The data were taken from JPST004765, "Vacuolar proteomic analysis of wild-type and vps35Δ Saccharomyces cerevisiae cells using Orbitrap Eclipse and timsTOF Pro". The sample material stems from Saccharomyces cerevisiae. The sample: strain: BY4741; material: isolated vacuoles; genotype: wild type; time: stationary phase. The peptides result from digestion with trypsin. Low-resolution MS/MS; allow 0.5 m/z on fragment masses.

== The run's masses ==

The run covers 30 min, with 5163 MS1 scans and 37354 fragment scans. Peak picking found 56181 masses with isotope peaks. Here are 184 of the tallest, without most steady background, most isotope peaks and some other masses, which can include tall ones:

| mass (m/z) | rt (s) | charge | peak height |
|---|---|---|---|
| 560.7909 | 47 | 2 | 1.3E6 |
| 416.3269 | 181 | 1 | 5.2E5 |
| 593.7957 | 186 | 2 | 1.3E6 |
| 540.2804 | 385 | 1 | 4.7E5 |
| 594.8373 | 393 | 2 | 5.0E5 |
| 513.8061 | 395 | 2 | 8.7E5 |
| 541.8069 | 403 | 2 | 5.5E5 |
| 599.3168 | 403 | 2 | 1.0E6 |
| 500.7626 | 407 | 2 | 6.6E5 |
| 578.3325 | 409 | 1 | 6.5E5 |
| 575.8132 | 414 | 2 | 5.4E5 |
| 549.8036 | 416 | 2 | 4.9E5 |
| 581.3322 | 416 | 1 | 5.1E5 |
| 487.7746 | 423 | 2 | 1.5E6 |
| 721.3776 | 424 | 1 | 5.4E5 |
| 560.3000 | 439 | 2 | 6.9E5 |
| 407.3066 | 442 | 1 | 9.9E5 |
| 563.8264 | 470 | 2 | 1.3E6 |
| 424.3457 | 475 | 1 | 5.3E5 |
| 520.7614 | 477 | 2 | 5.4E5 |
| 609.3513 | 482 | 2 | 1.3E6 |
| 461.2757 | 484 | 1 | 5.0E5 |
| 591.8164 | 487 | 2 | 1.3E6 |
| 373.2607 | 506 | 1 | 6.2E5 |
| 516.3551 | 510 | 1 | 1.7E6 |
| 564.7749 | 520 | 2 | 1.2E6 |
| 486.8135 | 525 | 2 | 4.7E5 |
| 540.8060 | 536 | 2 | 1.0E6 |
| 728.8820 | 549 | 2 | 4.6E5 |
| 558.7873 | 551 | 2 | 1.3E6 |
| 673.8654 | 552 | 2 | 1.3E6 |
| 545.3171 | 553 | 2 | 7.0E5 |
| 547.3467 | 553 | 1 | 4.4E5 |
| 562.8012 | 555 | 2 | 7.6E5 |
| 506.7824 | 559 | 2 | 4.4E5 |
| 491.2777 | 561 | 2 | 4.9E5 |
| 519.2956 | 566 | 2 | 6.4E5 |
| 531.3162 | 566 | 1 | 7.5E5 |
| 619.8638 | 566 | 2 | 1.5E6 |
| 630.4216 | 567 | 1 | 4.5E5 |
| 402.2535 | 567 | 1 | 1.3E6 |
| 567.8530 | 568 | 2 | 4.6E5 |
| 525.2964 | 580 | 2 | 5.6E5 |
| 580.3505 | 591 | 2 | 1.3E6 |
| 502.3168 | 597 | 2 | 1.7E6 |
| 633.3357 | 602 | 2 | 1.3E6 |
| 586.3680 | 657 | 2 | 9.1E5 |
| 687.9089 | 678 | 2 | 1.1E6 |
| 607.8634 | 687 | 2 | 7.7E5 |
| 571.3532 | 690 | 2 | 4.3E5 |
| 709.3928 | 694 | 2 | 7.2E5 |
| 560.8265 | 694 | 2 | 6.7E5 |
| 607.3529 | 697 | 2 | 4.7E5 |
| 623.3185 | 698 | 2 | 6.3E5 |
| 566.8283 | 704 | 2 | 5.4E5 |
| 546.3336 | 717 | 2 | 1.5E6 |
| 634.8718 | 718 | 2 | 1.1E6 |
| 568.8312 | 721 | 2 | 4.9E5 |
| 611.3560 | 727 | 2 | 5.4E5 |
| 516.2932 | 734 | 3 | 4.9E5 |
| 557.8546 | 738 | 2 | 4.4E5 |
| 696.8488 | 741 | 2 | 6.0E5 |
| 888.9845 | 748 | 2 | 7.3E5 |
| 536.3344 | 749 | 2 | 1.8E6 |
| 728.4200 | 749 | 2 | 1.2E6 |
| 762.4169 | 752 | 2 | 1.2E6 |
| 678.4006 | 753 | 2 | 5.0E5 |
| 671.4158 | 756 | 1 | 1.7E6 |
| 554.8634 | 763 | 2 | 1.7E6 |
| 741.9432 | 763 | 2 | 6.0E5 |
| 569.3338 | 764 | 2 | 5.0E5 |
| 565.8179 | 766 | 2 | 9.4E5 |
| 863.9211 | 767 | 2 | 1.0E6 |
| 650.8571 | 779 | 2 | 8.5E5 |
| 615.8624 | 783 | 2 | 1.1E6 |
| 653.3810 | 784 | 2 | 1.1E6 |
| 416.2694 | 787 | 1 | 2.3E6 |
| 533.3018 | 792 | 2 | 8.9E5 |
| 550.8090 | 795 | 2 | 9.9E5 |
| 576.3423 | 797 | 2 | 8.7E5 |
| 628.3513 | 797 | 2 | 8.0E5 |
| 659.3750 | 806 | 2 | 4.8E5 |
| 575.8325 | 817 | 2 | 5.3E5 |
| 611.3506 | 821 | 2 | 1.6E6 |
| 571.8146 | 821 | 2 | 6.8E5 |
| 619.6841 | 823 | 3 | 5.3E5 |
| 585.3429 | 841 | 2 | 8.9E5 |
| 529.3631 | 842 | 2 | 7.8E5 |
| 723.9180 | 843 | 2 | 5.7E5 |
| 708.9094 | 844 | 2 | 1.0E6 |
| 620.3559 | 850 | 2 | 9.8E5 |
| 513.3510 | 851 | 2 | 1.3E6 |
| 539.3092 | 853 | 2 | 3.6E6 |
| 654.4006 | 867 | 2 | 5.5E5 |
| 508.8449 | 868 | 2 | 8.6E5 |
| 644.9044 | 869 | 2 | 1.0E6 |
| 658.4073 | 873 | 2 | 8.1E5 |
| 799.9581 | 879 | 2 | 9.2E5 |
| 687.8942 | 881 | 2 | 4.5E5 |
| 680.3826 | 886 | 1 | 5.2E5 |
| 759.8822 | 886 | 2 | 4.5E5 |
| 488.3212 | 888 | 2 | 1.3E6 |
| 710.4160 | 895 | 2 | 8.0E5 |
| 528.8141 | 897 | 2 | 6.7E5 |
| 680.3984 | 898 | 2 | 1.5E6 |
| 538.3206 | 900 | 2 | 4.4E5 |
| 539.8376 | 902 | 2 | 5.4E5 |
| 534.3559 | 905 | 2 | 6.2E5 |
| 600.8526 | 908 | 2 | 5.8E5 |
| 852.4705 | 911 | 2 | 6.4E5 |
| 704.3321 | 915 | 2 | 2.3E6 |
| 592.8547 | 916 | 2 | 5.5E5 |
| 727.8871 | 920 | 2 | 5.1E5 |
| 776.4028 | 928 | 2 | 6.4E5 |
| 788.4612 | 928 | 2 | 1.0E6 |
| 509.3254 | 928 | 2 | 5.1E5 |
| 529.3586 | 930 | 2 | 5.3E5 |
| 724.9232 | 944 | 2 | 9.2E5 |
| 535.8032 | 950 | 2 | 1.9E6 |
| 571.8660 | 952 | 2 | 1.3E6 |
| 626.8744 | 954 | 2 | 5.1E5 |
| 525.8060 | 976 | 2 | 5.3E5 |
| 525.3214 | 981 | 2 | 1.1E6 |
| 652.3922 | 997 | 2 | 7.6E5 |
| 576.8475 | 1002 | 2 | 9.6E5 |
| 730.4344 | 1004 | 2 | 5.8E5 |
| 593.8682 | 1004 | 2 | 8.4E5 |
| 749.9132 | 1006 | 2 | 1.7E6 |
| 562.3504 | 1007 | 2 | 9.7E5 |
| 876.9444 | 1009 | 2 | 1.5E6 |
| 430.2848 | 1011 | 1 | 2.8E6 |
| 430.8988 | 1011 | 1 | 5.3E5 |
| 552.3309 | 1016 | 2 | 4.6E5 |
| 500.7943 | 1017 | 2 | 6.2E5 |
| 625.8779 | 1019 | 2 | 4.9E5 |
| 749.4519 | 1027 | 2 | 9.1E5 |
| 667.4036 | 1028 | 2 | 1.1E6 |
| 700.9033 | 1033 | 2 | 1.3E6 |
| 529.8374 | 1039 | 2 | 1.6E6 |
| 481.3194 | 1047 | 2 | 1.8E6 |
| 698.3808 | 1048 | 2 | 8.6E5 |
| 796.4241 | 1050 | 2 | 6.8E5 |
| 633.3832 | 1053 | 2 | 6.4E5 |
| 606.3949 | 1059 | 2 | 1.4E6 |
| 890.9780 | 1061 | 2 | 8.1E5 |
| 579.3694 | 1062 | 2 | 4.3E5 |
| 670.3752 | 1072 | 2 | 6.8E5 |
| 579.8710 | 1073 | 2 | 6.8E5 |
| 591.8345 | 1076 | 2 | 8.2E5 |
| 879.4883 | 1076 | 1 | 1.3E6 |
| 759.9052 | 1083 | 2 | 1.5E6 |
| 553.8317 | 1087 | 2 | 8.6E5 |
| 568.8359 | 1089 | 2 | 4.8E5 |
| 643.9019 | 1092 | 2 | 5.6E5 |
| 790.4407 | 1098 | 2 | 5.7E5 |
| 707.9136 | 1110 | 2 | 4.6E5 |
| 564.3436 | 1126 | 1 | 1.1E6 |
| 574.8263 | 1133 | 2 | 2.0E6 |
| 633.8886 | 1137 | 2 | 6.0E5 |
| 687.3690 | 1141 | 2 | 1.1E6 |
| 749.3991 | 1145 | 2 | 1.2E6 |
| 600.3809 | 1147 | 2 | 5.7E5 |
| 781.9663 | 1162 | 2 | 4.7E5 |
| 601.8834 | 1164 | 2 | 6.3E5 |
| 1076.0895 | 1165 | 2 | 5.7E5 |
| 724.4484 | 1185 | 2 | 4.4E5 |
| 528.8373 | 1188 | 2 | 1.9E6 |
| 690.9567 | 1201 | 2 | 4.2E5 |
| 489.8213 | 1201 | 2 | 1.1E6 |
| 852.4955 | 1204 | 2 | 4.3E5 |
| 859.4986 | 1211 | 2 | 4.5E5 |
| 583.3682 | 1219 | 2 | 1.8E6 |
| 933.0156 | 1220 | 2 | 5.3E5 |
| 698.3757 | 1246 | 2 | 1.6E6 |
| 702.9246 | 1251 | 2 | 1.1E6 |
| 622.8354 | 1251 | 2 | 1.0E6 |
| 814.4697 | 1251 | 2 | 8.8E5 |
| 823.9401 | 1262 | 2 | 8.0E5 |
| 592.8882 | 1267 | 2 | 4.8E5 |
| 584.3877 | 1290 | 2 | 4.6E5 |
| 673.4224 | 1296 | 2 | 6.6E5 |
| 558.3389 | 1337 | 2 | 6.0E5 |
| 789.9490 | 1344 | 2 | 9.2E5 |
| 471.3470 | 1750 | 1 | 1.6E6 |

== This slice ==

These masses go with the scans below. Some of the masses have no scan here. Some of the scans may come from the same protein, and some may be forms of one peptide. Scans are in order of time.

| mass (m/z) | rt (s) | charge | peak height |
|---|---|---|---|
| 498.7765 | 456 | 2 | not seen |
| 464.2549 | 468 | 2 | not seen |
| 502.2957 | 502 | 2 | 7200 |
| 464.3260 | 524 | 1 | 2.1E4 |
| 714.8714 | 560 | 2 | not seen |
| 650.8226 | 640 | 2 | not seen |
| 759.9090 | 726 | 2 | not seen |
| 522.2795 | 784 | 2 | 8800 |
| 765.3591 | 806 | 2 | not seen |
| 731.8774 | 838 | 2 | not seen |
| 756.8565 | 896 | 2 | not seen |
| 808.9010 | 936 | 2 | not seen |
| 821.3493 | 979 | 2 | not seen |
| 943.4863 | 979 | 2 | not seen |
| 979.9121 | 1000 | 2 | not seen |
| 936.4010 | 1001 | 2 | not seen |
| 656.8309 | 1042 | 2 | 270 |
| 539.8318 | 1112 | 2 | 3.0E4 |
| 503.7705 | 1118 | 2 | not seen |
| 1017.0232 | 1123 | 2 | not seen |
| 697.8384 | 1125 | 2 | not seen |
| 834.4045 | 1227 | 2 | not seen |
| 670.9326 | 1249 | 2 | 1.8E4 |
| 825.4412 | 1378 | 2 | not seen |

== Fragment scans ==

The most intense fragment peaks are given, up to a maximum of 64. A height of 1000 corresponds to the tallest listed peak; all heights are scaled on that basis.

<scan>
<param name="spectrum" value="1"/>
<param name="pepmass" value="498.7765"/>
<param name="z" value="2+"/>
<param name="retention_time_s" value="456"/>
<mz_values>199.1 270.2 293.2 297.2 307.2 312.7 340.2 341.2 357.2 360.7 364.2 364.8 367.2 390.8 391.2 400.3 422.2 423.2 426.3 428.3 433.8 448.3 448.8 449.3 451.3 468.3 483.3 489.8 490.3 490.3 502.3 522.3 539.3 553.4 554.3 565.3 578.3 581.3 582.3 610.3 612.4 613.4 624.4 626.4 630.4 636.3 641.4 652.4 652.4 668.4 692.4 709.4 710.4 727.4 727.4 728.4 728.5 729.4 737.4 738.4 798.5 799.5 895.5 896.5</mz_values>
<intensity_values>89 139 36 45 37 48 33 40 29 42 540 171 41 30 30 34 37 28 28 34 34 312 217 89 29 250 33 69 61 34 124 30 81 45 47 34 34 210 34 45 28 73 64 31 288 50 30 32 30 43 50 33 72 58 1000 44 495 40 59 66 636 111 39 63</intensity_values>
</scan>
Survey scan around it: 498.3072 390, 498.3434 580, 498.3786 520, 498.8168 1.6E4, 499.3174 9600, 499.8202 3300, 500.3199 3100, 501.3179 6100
Possible identities:
  TPAPQNQIK | 99%
Peak assignments: 727.4 is y6; 798.5 is y7; 364.2 is y6(2+); 448.3 is y8(2+); 630.4 is y5; 581.3 is a6; 270.2 is b3; 502.3 is y4; 799.5 is y7 iso1; 199.1 is b2; 613.4 is y5-NH3; 710.4 is y6-NH3; 737.4 is b7; 728.4 is y6 iso1; 367.2 is b4; 895.5 is y8; 612.4 is y5-H2O

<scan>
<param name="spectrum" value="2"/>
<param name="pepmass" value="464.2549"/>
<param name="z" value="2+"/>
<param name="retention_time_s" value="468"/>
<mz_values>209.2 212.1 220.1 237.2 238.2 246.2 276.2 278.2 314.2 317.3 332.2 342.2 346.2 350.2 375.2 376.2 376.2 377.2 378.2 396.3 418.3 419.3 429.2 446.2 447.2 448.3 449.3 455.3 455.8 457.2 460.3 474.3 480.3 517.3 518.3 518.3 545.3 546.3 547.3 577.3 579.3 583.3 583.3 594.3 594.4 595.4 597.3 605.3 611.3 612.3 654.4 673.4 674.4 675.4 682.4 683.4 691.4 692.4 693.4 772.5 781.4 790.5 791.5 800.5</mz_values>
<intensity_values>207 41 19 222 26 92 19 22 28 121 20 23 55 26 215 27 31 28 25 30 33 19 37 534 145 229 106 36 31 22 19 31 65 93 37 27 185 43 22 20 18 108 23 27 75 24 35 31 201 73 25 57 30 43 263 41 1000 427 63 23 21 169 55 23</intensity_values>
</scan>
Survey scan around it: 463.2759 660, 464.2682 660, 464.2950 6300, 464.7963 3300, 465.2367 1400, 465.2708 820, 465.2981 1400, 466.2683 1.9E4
Possible identities:
  HVPNYAVK | 99%
Peak assignments: 691.4 is y6; 692.4 is y6 iso1; 682.4 is b6; 448.3 is b4; 237.2 is b2; 209.2 is a2; 611.3 is b5; 790.5 is y7; 317.3 is y3; 583.3 is a5; 246.2 is y2; 612.3 is b5 iso1; 480.3 is y4; 791.5 is y7 iso1; 683.4 is b6 iso1; 654.4 is a6; 772.5 is y7-H2O; 781.4 is b7; 577.3 is y5-NH3

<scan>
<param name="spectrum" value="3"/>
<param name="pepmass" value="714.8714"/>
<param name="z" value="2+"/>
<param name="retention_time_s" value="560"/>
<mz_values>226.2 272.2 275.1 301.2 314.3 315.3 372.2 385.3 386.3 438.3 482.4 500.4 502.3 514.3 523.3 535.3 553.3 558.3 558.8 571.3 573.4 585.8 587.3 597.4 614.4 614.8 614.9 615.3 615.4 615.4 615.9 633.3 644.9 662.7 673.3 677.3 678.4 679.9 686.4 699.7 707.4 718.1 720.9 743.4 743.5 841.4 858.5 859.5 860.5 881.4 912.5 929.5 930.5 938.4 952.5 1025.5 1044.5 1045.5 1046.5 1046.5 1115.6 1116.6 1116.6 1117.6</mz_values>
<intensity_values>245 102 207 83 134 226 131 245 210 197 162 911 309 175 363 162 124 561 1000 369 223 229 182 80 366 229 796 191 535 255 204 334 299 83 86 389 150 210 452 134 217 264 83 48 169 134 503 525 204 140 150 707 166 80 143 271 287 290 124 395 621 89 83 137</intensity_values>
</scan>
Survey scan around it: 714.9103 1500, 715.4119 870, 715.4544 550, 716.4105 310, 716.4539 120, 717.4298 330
Possible identities:
  SIIADADENPQKK | 99%
Peak assignments: 500.4 is y4 or b5; 614.9 is y11(2+); 929.5 is y8; 1115.6 is y10; 558.3 is y10(2+); 858.5 is y7; 686.4 is b7; 571.3 is b6; 614.4 is y5; 1044.5 is y9; 385.3 is b4; 275.1 is y2; 743.5 is y6; 930.5 is y8 iso1; 482.4 is y4-H2O or b5-H2O; 912.5 is y8-NH3 or b9-NH3; 314.3 is b3; 372.2 is y6(2+); 553.3 is b6-H2O; 1116.6 is y10 iso1; 597.4 is y5-NH3

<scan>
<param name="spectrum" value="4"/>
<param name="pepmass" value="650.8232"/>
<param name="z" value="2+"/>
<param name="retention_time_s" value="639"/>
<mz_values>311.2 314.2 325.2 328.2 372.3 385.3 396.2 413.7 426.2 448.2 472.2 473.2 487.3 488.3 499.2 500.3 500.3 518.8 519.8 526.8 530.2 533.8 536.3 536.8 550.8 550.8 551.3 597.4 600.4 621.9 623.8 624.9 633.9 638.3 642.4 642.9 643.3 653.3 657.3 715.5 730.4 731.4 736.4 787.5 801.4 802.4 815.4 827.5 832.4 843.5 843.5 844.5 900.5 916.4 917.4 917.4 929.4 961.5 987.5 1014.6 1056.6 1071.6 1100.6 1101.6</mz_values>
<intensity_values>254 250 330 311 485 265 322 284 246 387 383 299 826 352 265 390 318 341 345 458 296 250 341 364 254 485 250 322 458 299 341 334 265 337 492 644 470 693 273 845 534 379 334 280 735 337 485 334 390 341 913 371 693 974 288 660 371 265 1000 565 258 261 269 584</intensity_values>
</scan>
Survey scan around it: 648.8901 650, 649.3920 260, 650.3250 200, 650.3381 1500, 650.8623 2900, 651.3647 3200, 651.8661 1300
Compared with scan 3, this peptide measures about 128.10 Da lighter. Shared peaks include scan 3's b3 and b4. Shifted by that mass, divided by the ion's charge: scan 3's y7 to 730.4 (y6 here), y8 to 801.4 (y7 here), y9 to 916.4 (y8 here), y10 to 987.5 (y9 here), y11(2+) to 550.8 (y10(2+) here).
Possible identities:
  SIIADADENPQK | 99%
Peak assignments: 987.5 is y9; 916.4 is y8; 801.4 is y7; 730.4 is y6; 372.3 is y3; 550.8 is y10(2+); 815.4 is b8; 500.3 is b5; 929.4 is b9; 802.4 is y7 iso1; 917.4 is y8 iso1; 1100.6 is y10; 385.3 is b4; 314.2 is b3

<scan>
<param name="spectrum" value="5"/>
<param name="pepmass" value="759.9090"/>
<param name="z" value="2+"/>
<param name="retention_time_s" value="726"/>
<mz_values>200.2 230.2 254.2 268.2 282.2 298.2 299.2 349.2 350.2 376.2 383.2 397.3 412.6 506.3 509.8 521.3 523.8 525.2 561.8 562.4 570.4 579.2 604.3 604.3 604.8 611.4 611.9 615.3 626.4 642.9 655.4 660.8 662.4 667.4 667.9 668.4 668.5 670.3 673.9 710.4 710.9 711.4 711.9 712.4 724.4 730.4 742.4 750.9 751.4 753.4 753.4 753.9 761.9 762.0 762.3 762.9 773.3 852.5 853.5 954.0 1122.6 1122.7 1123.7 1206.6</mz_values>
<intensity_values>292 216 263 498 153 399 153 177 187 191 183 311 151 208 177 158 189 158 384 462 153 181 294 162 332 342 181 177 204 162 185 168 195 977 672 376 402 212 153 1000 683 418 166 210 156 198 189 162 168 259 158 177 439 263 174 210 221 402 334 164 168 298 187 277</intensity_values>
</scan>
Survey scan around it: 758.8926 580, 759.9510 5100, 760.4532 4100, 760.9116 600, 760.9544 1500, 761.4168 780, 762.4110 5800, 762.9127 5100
Possible identities:
  VPAEPETQPPVQVK | 45%
Peak assignments: 710.4 is y13(2+); 667.4 is y6; 268.2 is b3; 852.5 is b8; 561.8 is y10(2+); 397.3 is b4; 1122.7 is y10; 626.4 is y11(2+); 1123.7 is y10 iso1; 750.9 is parent-H2O(2+); 724.4 is b7; 570.4 is y5

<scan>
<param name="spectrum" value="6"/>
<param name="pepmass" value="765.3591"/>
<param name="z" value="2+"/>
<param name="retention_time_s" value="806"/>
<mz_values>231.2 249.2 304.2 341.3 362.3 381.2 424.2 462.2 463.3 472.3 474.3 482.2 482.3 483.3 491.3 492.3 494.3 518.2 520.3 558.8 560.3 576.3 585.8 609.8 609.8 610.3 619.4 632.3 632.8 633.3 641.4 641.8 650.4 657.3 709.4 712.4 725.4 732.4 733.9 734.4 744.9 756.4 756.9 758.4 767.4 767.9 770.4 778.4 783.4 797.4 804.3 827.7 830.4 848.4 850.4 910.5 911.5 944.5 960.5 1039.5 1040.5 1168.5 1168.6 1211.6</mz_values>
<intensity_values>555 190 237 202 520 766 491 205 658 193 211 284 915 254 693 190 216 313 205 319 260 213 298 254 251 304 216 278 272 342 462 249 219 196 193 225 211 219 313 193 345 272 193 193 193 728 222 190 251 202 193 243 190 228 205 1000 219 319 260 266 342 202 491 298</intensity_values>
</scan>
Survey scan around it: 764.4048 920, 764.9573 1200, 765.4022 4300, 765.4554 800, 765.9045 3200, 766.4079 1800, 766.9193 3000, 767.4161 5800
Possible identities:
  FTIEENSNLTM(+15.99)SK | 99%
Peak assignments: 910.5 is y8; 482.3 is y4; 381.2 is y3; 491.3 is b4; 463.3 is a4; 231.2 is b2-H2O; 362.3 is b3; 1168.6 is y10; 641.4 is y11(2+); 756.4 is parent-H2O(2+); 1039.5 is y9; 483.3 is y4 iso1; 911.5 is y8 iso1; 520.3 is y9(2+); 709.4 is y6; 734.4 is b6; 804.3 is b7-NH3; 249.2 is b2; 492.3 is b4 iso1; 778.4 is y7-H2O

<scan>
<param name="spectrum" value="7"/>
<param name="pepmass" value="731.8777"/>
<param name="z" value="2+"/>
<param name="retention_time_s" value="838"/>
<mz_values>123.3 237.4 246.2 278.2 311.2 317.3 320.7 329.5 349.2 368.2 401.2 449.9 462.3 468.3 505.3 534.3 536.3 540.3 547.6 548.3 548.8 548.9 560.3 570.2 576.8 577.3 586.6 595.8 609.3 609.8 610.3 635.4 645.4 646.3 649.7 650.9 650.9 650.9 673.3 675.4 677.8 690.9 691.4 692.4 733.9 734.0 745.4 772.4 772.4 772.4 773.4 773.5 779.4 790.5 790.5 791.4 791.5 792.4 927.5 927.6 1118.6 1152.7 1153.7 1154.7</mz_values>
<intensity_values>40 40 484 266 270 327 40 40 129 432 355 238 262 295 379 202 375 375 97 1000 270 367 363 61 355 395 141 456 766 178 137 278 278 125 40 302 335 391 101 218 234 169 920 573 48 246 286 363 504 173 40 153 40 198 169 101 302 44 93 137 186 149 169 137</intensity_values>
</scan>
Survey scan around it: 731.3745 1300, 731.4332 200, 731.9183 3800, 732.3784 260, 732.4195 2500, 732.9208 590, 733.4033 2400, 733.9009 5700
Against scan 2, this peptide measures about 535.25 Da heavier. The peaks in common include that scan's y2, y3, y6 and y7. Shifted by that mass: scan 2's b2 to 772.4 (b7 here).
Possible identities:
  YFGPAHVPNYAVK | 99%
Peak assignments: 548.3 is y10(2+); 691.4 is y6; 609.3 is b11(2+); 772.4 is b7; 246.2 is y2; 368.2 is b3; 536.3 is b5; 576.8 is y11(2+); 317.3 is y3; 645.4 is a6; 311.2 is b2; 462.3 is y4-H2O; 790.5 is y7; 1118.6 is a10; 1152.7 is y11; 927.6 is y8; 673.3 is b6

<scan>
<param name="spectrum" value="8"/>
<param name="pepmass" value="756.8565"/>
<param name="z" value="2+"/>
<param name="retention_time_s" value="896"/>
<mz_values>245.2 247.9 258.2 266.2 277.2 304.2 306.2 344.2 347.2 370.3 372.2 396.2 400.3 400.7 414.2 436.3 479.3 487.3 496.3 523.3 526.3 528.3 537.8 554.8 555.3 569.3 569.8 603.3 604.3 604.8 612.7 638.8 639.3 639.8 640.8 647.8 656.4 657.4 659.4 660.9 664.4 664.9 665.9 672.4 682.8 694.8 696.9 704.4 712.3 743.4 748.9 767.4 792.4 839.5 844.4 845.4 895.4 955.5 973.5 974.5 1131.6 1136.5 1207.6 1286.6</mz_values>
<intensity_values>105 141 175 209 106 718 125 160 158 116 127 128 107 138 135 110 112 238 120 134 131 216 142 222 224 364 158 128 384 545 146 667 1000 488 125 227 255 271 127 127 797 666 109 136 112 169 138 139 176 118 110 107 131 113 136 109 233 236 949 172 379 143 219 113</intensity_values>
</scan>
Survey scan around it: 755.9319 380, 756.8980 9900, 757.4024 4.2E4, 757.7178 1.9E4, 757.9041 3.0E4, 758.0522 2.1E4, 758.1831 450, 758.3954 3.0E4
Possible identities:
  SPLTEQSTEYASIS | 99%
Peak assignments: 639.3 is b6-NH3; 973.5 is b9; 656.4 is b6; 955.5 is b9-H2O; 1207.6 is b11; 528.3 is b5; 974.5 is b9 iso1; 1136.5 is b10; 844.4 is b8; 306.2 is y3; 743.4 is b7

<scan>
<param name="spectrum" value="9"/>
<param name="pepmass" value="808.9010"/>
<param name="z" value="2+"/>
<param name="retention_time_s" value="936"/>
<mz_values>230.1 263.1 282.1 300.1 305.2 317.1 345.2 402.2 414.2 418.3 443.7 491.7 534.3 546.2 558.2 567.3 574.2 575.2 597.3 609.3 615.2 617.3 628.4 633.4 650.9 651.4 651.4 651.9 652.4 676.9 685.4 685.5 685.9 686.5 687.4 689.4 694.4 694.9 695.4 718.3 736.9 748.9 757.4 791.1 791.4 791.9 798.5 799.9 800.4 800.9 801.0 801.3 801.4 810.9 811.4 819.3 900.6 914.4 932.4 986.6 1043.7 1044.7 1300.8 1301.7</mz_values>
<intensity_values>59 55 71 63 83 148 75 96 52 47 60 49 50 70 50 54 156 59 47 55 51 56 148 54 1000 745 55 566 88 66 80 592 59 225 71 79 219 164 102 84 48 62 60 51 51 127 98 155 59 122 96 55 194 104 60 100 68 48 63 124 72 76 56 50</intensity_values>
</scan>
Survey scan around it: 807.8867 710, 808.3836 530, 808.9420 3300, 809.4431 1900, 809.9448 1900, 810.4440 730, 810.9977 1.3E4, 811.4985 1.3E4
Possible identities:
  NDSPC(+57.02)GSTIGPILASK | 99%
Peak assignments: 650.9 is y13(2+); 685.5 is y7; 694.4 is y14(2+); 801.4 is b8-H2O; 574.2 is b5; 799.9 is parent-H2O(2+); 317.1 is b3; 628.4 is y6; 986.6 is y10; 819.3 is b8; 798.5 is y8; 718.3 is b7; 305.2 is y3; 1043.7 is y11; 546.2 is a5; 300.1 is b3-NH3; 932.4 is b9; 575.2 is b5 iso1; 230.1 is b2; 1300.8 is y13; 414.2 is b4; 791.4 is a8; 1301.7 is y13 iso1; 914.4 is b9-H2O; 418.3 is y4

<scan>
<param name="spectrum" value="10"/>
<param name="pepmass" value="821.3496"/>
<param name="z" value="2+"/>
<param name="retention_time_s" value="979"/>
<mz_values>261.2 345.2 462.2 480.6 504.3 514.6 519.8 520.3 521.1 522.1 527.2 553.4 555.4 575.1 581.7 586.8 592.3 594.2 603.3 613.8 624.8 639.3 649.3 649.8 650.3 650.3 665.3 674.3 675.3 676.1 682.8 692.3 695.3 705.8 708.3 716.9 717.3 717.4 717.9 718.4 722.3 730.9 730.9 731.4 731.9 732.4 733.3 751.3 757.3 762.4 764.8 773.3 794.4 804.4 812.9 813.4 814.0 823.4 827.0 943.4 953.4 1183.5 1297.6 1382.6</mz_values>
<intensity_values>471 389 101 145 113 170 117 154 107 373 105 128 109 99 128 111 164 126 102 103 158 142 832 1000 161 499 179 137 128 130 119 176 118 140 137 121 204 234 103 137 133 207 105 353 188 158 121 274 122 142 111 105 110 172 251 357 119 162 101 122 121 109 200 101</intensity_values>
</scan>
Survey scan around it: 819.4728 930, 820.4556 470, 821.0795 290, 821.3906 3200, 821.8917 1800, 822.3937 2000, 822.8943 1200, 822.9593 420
Possible identities:
  IM(+15.99)PDRFDYENYY | 95%
Peak assignments: 649.3 is b10(2+); 261.2 is b2; 345.2 is y2; 751.3 is y5; 1297.6 is b10; 764.8 is y11(2+); 1183.5 is b9

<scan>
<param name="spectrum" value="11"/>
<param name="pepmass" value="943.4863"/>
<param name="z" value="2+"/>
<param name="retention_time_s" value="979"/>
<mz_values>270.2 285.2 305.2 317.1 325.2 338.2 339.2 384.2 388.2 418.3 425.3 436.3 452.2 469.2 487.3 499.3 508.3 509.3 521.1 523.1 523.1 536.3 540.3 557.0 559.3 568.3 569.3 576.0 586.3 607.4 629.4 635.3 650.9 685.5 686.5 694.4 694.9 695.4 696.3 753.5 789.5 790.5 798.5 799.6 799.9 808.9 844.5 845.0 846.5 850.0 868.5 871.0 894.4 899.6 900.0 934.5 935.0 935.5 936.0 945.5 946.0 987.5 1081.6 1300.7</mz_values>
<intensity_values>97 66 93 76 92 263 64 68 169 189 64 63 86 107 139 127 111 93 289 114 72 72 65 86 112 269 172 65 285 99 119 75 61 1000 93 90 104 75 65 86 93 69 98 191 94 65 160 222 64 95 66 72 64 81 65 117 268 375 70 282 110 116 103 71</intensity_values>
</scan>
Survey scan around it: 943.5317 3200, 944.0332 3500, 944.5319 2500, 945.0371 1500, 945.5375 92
Against scan 9, the neutral mass is about 269.17 Da heavier. The peaks in common include scan 9's y3, y4, y7, y8, y13, y13(2+) and y14(2+). Moved by the same mass: that scan's b2 to 499.3 (b5 here), b3 to 586.3 (b6 here), b7 to 987.5 (b10 here).
Possible identities:
  VVANDSPC(+57.02)GSTIGPILASK | 99%
Peak assignments: 685.5 is y7; 586.3 is b6; 568.3 is b6-H2O; 418.3 is y4; 844.5 is y17(2+); 499.3 is b5; 934.5 is parent-H2O(2+); 987.5 is b10; 798.5 is y8; 270.2 is b3; 686.5 is y7 iso1; 305.2 is y3; 694.4 is y14(2+); 899.6 is y9; 1300.7 is y13; 384.2 is b4; 808.9 is y16(2+); 650.9 is y13(2+)

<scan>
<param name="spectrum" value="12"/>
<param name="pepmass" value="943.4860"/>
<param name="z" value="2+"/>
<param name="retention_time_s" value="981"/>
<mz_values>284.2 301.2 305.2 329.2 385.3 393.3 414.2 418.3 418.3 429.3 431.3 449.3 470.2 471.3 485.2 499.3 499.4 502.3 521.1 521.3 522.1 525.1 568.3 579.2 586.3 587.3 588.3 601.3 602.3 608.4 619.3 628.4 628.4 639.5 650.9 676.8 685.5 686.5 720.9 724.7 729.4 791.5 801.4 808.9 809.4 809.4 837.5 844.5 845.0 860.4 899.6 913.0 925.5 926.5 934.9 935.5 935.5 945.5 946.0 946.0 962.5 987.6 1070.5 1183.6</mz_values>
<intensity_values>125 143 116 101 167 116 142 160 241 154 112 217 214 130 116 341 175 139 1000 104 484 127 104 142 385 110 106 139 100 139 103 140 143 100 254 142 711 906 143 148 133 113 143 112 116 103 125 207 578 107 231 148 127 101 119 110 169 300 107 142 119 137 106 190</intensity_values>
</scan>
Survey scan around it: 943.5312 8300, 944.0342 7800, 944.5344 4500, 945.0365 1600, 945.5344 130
The same precursor as scan 11 and at about the same time. Recurring here: scan 11's b6, y3, y4, y7, y9, y13(2+), y16(2+) and y17(2+).
Possible identities:
  VVANDSPC(+57.02)GSTIGPILASK | 99%
Peak assignments: 685.5 is y7; 586.3 is b6; 499.3 is b5; 650.9 is y13(2+); 418.3 is y4; 899.6 is y9; 844.5 is y17(2+); 1183.6 is b12-H2O; 628.4 is y6; 305.2 is y3; 808.9 is y16(2+); 587.3 is b6 iso1; 1070.5 is b11-H2O; 568.3 is b6-H2O

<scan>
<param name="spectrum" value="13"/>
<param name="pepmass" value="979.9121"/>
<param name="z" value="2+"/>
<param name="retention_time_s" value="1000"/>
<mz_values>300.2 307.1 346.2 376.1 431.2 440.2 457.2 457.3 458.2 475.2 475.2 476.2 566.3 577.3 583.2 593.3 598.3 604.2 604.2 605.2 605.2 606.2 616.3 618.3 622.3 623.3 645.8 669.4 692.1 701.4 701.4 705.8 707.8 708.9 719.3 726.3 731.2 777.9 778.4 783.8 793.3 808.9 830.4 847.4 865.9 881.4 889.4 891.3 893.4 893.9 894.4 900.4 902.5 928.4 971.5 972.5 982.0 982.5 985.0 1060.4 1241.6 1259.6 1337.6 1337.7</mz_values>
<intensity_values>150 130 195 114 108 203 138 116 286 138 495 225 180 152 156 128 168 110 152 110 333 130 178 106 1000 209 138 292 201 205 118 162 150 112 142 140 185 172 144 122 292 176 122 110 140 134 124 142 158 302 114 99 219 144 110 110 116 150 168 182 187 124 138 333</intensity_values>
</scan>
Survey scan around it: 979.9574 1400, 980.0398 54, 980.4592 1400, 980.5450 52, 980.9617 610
Possible identities:
  SSGNEM(+15.99)PPQDAEGWFYK | 85%
Peak assignments: 622.3 is b6; 475.2 is b5; 605.2 is b6-NH3; 1337.7 is y11; 669.4 is y11(2+); 458.2 is b5-NH3; 623.3 is b6 iso1; 701.4 is b7-H2O; 440.2 is y3-NH3; 346.2 is b4; 1241.6 is b12-H2O; 604.2 is b6-H2O; 719.3 is b7; 457.2 is y3 or b5-H2O; 606.2 is b6-NH3 iso1; 1259.6 is b12; 900.4 is y7

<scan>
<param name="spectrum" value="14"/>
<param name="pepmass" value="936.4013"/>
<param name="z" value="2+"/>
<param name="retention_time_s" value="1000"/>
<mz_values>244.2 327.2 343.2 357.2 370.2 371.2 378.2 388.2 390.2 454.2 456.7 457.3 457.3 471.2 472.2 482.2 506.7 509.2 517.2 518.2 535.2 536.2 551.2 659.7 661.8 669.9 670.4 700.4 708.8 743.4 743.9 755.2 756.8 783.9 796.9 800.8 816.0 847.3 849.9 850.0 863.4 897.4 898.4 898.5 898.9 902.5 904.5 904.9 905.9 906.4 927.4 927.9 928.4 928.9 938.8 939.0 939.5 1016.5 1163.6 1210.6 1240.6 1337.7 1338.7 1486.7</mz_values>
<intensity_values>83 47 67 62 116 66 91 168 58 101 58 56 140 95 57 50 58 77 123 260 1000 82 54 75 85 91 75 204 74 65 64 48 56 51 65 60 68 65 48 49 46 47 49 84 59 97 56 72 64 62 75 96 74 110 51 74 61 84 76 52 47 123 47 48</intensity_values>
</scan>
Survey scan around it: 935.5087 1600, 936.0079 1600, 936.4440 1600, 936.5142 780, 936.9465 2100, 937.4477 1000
Against scan 13, the neutral mass is about 87.02 Da lighter. The peaks in common include that scan's y11. Shifted by that mass: scan 13's b5 to 388.2 (b4 here), b6 to 535.2 (b5 here).
Possible identities:
  SGNEM(+15.99)PPQDAEGWFYK | 85%
Peak assignments: 535.2 is b5; 518.2 is b5-NH3; 700.4 is y5; 388.2 is b4; 457.3 is y3; 517.2 is b5-H2O; 1337.7 is y11; 370.2 is b4-H2O; 536.2 is b5 iso1; 927.4 is parent-H2O(2+); 1240.6 is y10; 1338.7 is y11 iso1

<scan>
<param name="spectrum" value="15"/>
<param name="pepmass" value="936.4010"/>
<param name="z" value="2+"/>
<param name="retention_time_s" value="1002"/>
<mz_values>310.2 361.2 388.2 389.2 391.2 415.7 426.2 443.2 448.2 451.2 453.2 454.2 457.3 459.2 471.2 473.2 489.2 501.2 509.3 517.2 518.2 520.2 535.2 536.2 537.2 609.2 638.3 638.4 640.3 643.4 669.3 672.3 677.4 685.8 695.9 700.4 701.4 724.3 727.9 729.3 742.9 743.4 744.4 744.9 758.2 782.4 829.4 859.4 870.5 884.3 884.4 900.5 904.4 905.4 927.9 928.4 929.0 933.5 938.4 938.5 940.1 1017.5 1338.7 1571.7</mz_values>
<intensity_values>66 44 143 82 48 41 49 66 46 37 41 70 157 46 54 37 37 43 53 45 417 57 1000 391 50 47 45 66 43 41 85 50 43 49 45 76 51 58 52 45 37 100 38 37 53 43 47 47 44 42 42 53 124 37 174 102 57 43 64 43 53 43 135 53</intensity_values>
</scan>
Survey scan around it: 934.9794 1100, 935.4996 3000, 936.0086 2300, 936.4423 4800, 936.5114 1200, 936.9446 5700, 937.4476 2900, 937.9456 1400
Same precursor as scan 14 and at about the same time. Shared peaks include scan 14's b4, b5, y3 and y5.
Possible identities:
  SGNEM(+15.99)PPQDAEGWFYK | 99%
Peak assignments: 535.2 is b5; 518.2 is b5-NH3; 536.2 is b5 iso1; 457.3 is y3; 388.2 is b4; 669.3 is y11(2+); 700.4 is y5; 310.2 is y2; 900.5 is y7; 829.4 is y6; 517.2 is b5-H2O; 729.3 is b7; 643.4 is y4; 742.9 is y12(2+)

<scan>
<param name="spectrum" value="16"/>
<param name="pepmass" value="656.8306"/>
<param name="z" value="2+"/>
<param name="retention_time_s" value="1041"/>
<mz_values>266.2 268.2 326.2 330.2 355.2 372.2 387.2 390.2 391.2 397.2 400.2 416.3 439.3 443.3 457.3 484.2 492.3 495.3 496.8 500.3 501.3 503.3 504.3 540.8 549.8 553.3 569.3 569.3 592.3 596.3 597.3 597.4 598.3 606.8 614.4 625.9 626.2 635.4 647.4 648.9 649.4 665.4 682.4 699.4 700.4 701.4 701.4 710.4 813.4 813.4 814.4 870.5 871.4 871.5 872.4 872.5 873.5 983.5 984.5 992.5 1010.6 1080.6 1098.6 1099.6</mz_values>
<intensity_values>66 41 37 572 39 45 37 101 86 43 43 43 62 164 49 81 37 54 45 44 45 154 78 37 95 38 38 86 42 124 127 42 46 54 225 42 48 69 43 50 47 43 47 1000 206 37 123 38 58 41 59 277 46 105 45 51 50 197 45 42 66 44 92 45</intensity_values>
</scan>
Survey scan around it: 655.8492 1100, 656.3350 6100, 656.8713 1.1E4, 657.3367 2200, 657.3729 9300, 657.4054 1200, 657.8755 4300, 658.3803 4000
Possible identities:
  TLDLGNPVLSM(+15.99)H | 99%
Peak assignments: 699.4 is y6; 330.2 is b3; 870.5 is y8; 614.4 is b6; 700.4 is y6 iso1; 983.5 is y9; 443.3 is b4; 503.3 is y4; 597.3 is b6-NH3; 596.3 is b6-H2O; 390.2 is y3; 549.8 is y10(2+); 1098.6 is y10; 1010.6 is b10; 813.4 is y7; 871.4 is y8 iso1; 372.2 is y3-H2O; 984.5 is y9 iso1; 1099.6 is y10 iso1; 500.3 is b5; 1080.6 is y10-H2O; 992.5 is b10-H2O; 492.3 is y9(2+)

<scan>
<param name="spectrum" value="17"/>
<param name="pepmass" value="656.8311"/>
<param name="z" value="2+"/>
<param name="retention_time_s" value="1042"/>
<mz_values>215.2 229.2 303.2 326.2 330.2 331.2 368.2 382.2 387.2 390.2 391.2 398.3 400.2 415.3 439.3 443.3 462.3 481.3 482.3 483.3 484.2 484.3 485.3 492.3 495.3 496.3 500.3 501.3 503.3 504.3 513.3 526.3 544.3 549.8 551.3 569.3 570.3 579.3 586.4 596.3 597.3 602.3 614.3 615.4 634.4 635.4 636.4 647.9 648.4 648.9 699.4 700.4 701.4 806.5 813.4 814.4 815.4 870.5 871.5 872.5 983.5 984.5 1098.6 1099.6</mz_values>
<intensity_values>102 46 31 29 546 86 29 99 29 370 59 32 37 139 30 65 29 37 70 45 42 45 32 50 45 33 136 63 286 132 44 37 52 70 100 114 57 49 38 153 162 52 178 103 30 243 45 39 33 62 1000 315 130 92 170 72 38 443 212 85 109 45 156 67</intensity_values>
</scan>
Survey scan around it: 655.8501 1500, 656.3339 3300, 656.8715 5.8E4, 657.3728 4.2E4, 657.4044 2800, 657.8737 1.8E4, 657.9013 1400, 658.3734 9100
Same precursor as scan 16 and at about the same time. Shared peaks include scan 16's y4, y6, y7, y8, y9, y9(2+), y10 and y10(2+).
Possible identities:
  TLDLGNPVLSM(+15.99)H | 99%
Peak assignments: 699.4 is y6; 330.2 is b3; 870.5 is y8; 390.2 is y3; 700.4 is y6 iso1; 503.3 is y4; 871.5 is y8 iso1; 614.3 is b6; 813.4 is y7; 597.3 is b6-NH3; 1098.6 is y10; 596.3 is b6-H2O; 415.3 is a4; 500.3 is b5; 983.5 is y9; 215.2 is b2; 814.4 is y7 iso1; 549.8 is y10(2+); 482.3 is b5-H2O; 1099.6 is y10 iso1; 443.3 is b4; 391.2 is y3 iso1; 602.3 is y5; 492.3 is y9(2+); 984.5 is y9 iso1; 647.9 is parent-H2O(2+); 586.4 is a6; 303.2 is y2

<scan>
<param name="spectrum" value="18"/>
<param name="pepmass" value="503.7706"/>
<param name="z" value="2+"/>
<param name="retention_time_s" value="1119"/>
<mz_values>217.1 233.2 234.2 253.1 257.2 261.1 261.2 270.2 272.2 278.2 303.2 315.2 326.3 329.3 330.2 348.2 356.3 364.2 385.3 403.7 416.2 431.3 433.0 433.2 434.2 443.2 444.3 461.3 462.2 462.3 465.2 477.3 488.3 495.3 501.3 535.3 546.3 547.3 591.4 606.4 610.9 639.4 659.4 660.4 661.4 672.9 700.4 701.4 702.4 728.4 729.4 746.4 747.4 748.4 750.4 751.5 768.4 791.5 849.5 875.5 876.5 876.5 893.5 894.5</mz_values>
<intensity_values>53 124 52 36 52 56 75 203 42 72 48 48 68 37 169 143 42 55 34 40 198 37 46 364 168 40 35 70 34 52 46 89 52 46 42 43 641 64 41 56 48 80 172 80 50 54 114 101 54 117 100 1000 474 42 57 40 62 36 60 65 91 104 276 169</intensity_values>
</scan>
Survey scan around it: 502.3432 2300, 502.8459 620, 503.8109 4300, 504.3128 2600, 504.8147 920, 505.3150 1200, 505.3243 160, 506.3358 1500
Possible identities:
  IFSIIYNH | 99%
Peak assignments: 746.4 is y6; 546.3 is y4; 747.4 is y6 iso1; 433.2 is y3; 893.5 is y7; 270.2 is y2; 416.2 is y3-NH3; 659.4 is y5; 330.2 is b3-H2O; 894.5 is y7 iso1; 348.2 is b3; 233.2 is a2; 728.4 is y6-H2O; 876.5 is y7-NH3; 660.4 is y5 iso1; 261.2 is b2; 461.3 is b4; 875.5 is y7-H2O; 547.3 is y4 iso1; 443.2 is b4-H2O; 253.1 is y2-NH3

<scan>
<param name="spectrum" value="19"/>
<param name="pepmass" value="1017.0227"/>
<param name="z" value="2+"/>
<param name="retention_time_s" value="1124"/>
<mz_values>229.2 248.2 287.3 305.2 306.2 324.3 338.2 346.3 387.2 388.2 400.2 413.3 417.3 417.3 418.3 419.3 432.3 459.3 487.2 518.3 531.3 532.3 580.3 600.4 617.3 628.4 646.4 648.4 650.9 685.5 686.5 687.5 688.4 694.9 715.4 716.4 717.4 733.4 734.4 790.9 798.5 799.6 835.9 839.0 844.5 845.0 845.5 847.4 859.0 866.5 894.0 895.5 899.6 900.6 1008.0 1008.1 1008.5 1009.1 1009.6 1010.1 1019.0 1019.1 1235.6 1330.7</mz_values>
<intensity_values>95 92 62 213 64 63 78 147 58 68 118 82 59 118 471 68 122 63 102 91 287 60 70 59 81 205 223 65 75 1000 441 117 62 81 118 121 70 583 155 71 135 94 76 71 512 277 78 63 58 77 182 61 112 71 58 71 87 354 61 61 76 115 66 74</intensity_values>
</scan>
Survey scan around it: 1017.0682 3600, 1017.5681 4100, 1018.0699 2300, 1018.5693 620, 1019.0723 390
Relative to scan 11, this peptide measures about 147.07 Da heavier. Recurring here: that scan's y3, y4, y7, y8, y9, y13(2+) and y17(2+). Moved by the same mass: that scan's b3 to 417.3 (b4 here), b5 to 646.4 (b6 here), b6 to 733.4 (b7 here).
Possible identities:
  FVVANDSPC(+57.02)GSTIGPILASK | 99%
Peak assignments: 685.5 is y7; 733.4 is b7; 844.5 is y17(2+); 418.3 is y4; 686.5 is y7 iso1; 531.3 is b5 or y5; 646.4 is b6; 305.2 is y3; 628.4 is y6; 894.0 is y18(2+); 734.4 is b7 iso1; 346.3 is b3; 798.5 is y8; 716.4 is b7-NH3; 400.2 is y4-H2O or b4-NH3; 417.3 is b4; 715.4 is b7-H2O; 899.6 is y9; 229.2 is b2-H2O; 650.9 is y13(2+); 1330.7 is b13-H2O; 1008.1 is parent-H2O(2+); 900.6 is y9 iso1; 717.4 is b7-NH3 iso1; 419.3 is y4 iso1; 1235.6 is b12; 287.3 is y3-H2O

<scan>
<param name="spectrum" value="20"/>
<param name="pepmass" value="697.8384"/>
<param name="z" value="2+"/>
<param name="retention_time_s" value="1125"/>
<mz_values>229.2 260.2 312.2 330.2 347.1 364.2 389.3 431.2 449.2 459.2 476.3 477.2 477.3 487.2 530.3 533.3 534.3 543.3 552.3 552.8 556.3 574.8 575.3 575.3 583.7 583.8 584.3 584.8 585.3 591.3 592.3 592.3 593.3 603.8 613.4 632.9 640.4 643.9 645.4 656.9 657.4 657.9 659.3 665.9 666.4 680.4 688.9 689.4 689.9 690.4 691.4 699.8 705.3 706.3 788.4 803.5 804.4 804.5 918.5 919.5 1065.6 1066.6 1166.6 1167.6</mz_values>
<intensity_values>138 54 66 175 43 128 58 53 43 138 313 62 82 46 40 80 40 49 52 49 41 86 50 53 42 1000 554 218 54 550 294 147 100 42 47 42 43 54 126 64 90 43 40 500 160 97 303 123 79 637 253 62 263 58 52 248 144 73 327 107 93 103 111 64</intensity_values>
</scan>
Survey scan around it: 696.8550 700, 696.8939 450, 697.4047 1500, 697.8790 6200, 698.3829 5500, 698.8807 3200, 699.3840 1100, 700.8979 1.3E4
Possible identities:
  DITM(+15.99)DLVDSELK | 99%
Peak assignments: 583.8 is y10(2+); 690.4 is y6; 591.3 is y5; 918.5 is y8; 476.3 is y4; 688.9 is parent-H2O(2+); 592.3 is b5; 705.3 is b6; 691.4 is y6 iso1; 803.5 is y7; 330.2 is b3; 804.4 is b7; 229.2 is b2; 459.2 is b4-H2O or y4-NH3; 1166.6 is y10; 1065.6 is y9; 574.8 is y10-H2O(2+); 533.3 is y9(2+); 312.2 is b3-H2O; 1167.6 is y10 iso1; 477.2 is b4; 389.3 is y3; 706.3 is b6 iso1; 260.2 is y2; 640.4 is y11(2+); 449.2 is a4

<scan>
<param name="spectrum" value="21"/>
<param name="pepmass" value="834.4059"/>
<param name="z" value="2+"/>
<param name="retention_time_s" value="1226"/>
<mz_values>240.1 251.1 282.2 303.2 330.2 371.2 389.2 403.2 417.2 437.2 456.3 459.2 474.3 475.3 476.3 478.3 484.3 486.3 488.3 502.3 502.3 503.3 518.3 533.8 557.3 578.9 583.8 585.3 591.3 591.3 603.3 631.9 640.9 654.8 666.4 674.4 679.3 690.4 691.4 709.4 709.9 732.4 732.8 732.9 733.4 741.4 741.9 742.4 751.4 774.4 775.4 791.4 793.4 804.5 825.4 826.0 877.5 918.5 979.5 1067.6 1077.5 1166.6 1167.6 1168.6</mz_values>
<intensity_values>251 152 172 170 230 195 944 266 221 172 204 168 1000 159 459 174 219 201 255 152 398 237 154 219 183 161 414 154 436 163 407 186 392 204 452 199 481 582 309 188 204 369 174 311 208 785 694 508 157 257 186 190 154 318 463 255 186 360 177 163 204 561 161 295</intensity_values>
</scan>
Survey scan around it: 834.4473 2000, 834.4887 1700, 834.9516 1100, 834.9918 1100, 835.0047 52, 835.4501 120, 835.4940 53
Relative to scan 20, this peptide measures about 273.13 Da heavier. Shared peaks include scan 20's y4, y5, y6, y8, y10 and y10(2+). Shifted by that mass: scan 20's b2 to 502.3 (b5 here), b3 to 603.3 (b6 here), b7 to 1077.5 (b10 here).
Possible identities:
  SVSDITM(+15.99)DLVDSELK | 99%
Peak assignments: 474.3 is a5; 389.2 is b4 or y3; 741.4 is y13(2+); 690.4 is y6; 1166.6 is y10; 825.4 is parent-H2O(2+); 476.3 is y4; 591.3 is y5; 583.8 is y10(2+); 603.3 is b6; 502.3 is b5; 918.5 is y8; 691.4 is y6 iso1; 484.3 is b5-H2O; 1077.5 is b10; 371.2 is b4-H2O; 459.2 is y4-NH3; 1167.6 is y10 iso1; 585.3 is b6-H2O

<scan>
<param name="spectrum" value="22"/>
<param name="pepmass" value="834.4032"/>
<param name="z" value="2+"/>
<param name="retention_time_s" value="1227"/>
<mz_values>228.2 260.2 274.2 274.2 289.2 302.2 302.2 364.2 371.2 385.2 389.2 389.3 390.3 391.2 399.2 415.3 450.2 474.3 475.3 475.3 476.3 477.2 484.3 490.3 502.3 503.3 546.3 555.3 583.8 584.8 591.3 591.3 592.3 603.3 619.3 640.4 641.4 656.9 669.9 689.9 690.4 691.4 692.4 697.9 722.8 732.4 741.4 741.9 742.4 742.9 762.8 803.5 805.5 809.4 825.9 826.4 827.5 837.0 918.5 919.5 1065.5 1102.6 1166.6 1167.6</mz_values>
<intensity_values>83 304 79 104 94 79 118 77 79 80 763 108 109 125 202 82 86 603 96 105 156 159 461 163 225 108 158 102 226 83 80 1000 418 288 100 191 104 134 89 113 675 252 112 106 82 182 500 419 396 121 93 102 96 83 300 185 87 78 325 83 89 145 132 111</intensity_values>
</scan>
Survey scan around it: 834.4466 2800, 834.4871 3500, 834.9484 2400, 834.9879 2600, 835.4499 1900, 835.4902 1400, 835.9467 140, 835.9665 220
The same precursor as scan 21 and at about the same time. The peaks in common include that scan's b6, y4, y5, y6, y8, y10, y10(2+) and y13(2+).
Possible identities:
  SVSDITM(+15.99)DLVDSELK | 99%
Peak assignments: 591.3 is y5; 389.2 is b4 or y3; 690.4 is y6; 474.3 is a5; 741.4 is y13(2+); 484.3 is b5-H2O; 592.3 is y5 iso1; 918.5 is y8; 260.2 is y2; 603.3 is b6; 691.4 is y6 iso1; 583.8 is y10(2+); 502.3 is b5; 640.4 is y11(2+); 732.4 is b7-H2O; 476.3 is y4; 1166.6 is y10; 1167.6 is y10 iso1; 697.9 is y12(2+); 274.2 is b3; 803.5 is y7; 1065.5 is y9; 919.5 is y8 iso1; 371.2 is b4-H2O

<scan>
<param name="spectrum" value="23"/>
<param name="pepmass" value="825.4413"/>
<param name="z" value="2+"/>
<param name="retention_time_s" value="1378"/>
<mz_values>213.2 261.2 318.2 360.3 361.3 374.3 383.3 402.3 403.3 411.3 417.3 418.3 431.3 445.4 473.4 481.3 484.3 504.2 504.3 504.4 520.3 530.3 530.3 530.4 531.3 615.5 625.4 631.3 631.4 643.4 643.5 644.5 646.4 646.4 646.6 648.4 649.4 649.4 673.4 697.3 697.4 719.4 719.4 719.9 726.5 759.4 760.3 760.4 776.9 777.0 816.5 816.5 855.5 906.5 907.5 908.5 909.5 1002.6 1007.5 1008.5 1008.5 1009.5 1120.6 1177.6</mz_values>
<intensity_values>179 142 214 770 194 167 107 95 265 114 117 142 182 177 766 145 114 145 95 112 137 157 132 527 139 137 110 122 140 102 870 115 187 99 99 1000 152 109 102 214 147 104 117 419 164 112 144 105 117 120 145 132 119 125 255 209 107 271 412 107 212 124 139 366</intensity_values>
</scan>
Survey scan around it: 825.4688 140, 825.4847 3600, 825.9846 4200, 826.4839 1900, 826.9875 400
Possible identities:
  VIFLGLTEEPAADFK | 99%
Peak assignments: 648.4 is y6; 643.5 is b6; 360.3 is b3; 473.4 is b4; 530.4 is b5; 1007.5 is y9; 1177.6 is y11; 1002.6 is b9; 361.3 is b3 iso1; 213.2 is b2; 445.4 is a4; 726.5 is b7-H2O; 649.4 is y6 iso1; 504.2 is y9(2+); 816.5 is parent-H2O(2+); 531.3 is b5 iso1; 1120.6 is y10; 615.5 is a6; 906.5 is y8; 631.3 is y6-NH3; 855.5 is b8-H2O; 719.4 is y13(2+); 644.5 is b6 iso1; 759.4 is y7-H2O; 625.4 is b6-H2O; 1008.5 is y9 iso1

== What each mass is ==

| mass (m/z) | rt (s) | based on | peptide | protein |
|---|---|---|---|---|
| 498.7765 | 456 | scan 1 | TPAPQNQIK | SCS2 |
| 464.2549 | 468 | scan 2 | HVPNYAVK | NUS1 |
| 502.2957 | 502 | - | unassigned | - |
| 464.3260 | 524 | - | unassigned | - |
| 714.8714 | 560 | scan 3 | SIIADADENPQKK | NUS1 |
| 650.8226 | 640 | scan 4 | SIIADADENPQK | NUS1 |
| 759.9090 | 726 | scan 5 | VPAEPETQPPVQVK (only a guess) | SCS2, if the peptide is right |
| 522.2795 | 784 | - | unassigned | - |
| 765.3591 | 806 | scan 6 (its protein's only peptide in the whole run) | FTIEENSNLTM(+15.99)SK | MTC5 (rests on one peptide) |
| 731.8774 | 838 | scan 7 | YFGPAHVPNYAVK | NUS1 |
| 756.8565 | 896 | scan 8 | SPLTEQSTEYASIS | SCS2 |
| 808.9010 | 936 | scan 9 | NDSPC(+57.02)GSTIGPILASK | APE4 |
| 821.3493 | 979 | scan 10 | IM(+15.99)PDRFDYENYY | TMS1 |
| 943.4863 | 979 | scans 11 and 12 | VVANDSPC(+57.02)GSTIGPILASK | APE4 |
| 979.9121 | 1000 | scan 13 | SSGNEM(+15.99)PPQDAEGWFYK | RPS19A (or a close relative) |
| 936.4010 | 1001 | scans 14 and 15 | SGNEM(+15.99)PPQDAEGWFYK | RPS19A (or a close relative) |
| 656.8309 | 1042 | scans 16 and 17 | TLDLGNPVLSM(+15.99)H | APE4 |
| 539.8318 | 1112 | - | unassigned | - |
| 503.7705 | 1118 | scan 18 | IFSIIYNH | NUS1 |
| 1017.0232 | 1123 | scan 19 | FVVANDSPC(+57.02)GSTIGPILASK | APE4 |
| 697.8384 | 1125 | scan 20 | DITM(+15.99)DLVDSELK | NUS1 |
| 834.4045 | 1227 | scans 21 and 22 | SVSDITM(+15.99)DLVDSELK | NUS1 |
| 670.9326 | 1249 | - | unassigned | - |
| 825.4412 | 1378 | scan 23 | VIFLGLTEEPAADFK | SCS2 |

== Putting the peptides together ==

- Scans 1, 8 and 23: 3 peptides of Vesicle-associated membrane protein-associated protein SCS2 (SCS2, P40075). These scans cover residues 15-28, 66-80 and 204-212 of its 244 residues. Scan 5 may belong here too.
- Scans 2, 3, 4, 7, 18, 20, 21 and 22: 7 peptides of Dehydrodolichyl diphosphate synthase complex subunit NUS1 (NUS1, Q12063). These scans cover residues 60-72, 128-135, 221-233 and 299-313 of its 375 residues.
- Scans 9, 11, 12, 16, 17 and 19: 4 peptides of Aspartyl aminopeptidase 4 (APE4, P38821). These scans cover residues 421-440 and 445-456 of its 490 residues.
- Scans 13, 14 and 15: 2 peptides of Small ribosomal subunit protein eS19A (RPS19A, P07280). These scans cover residues 40-56 of its 144 residues. Each could also come from a close relative.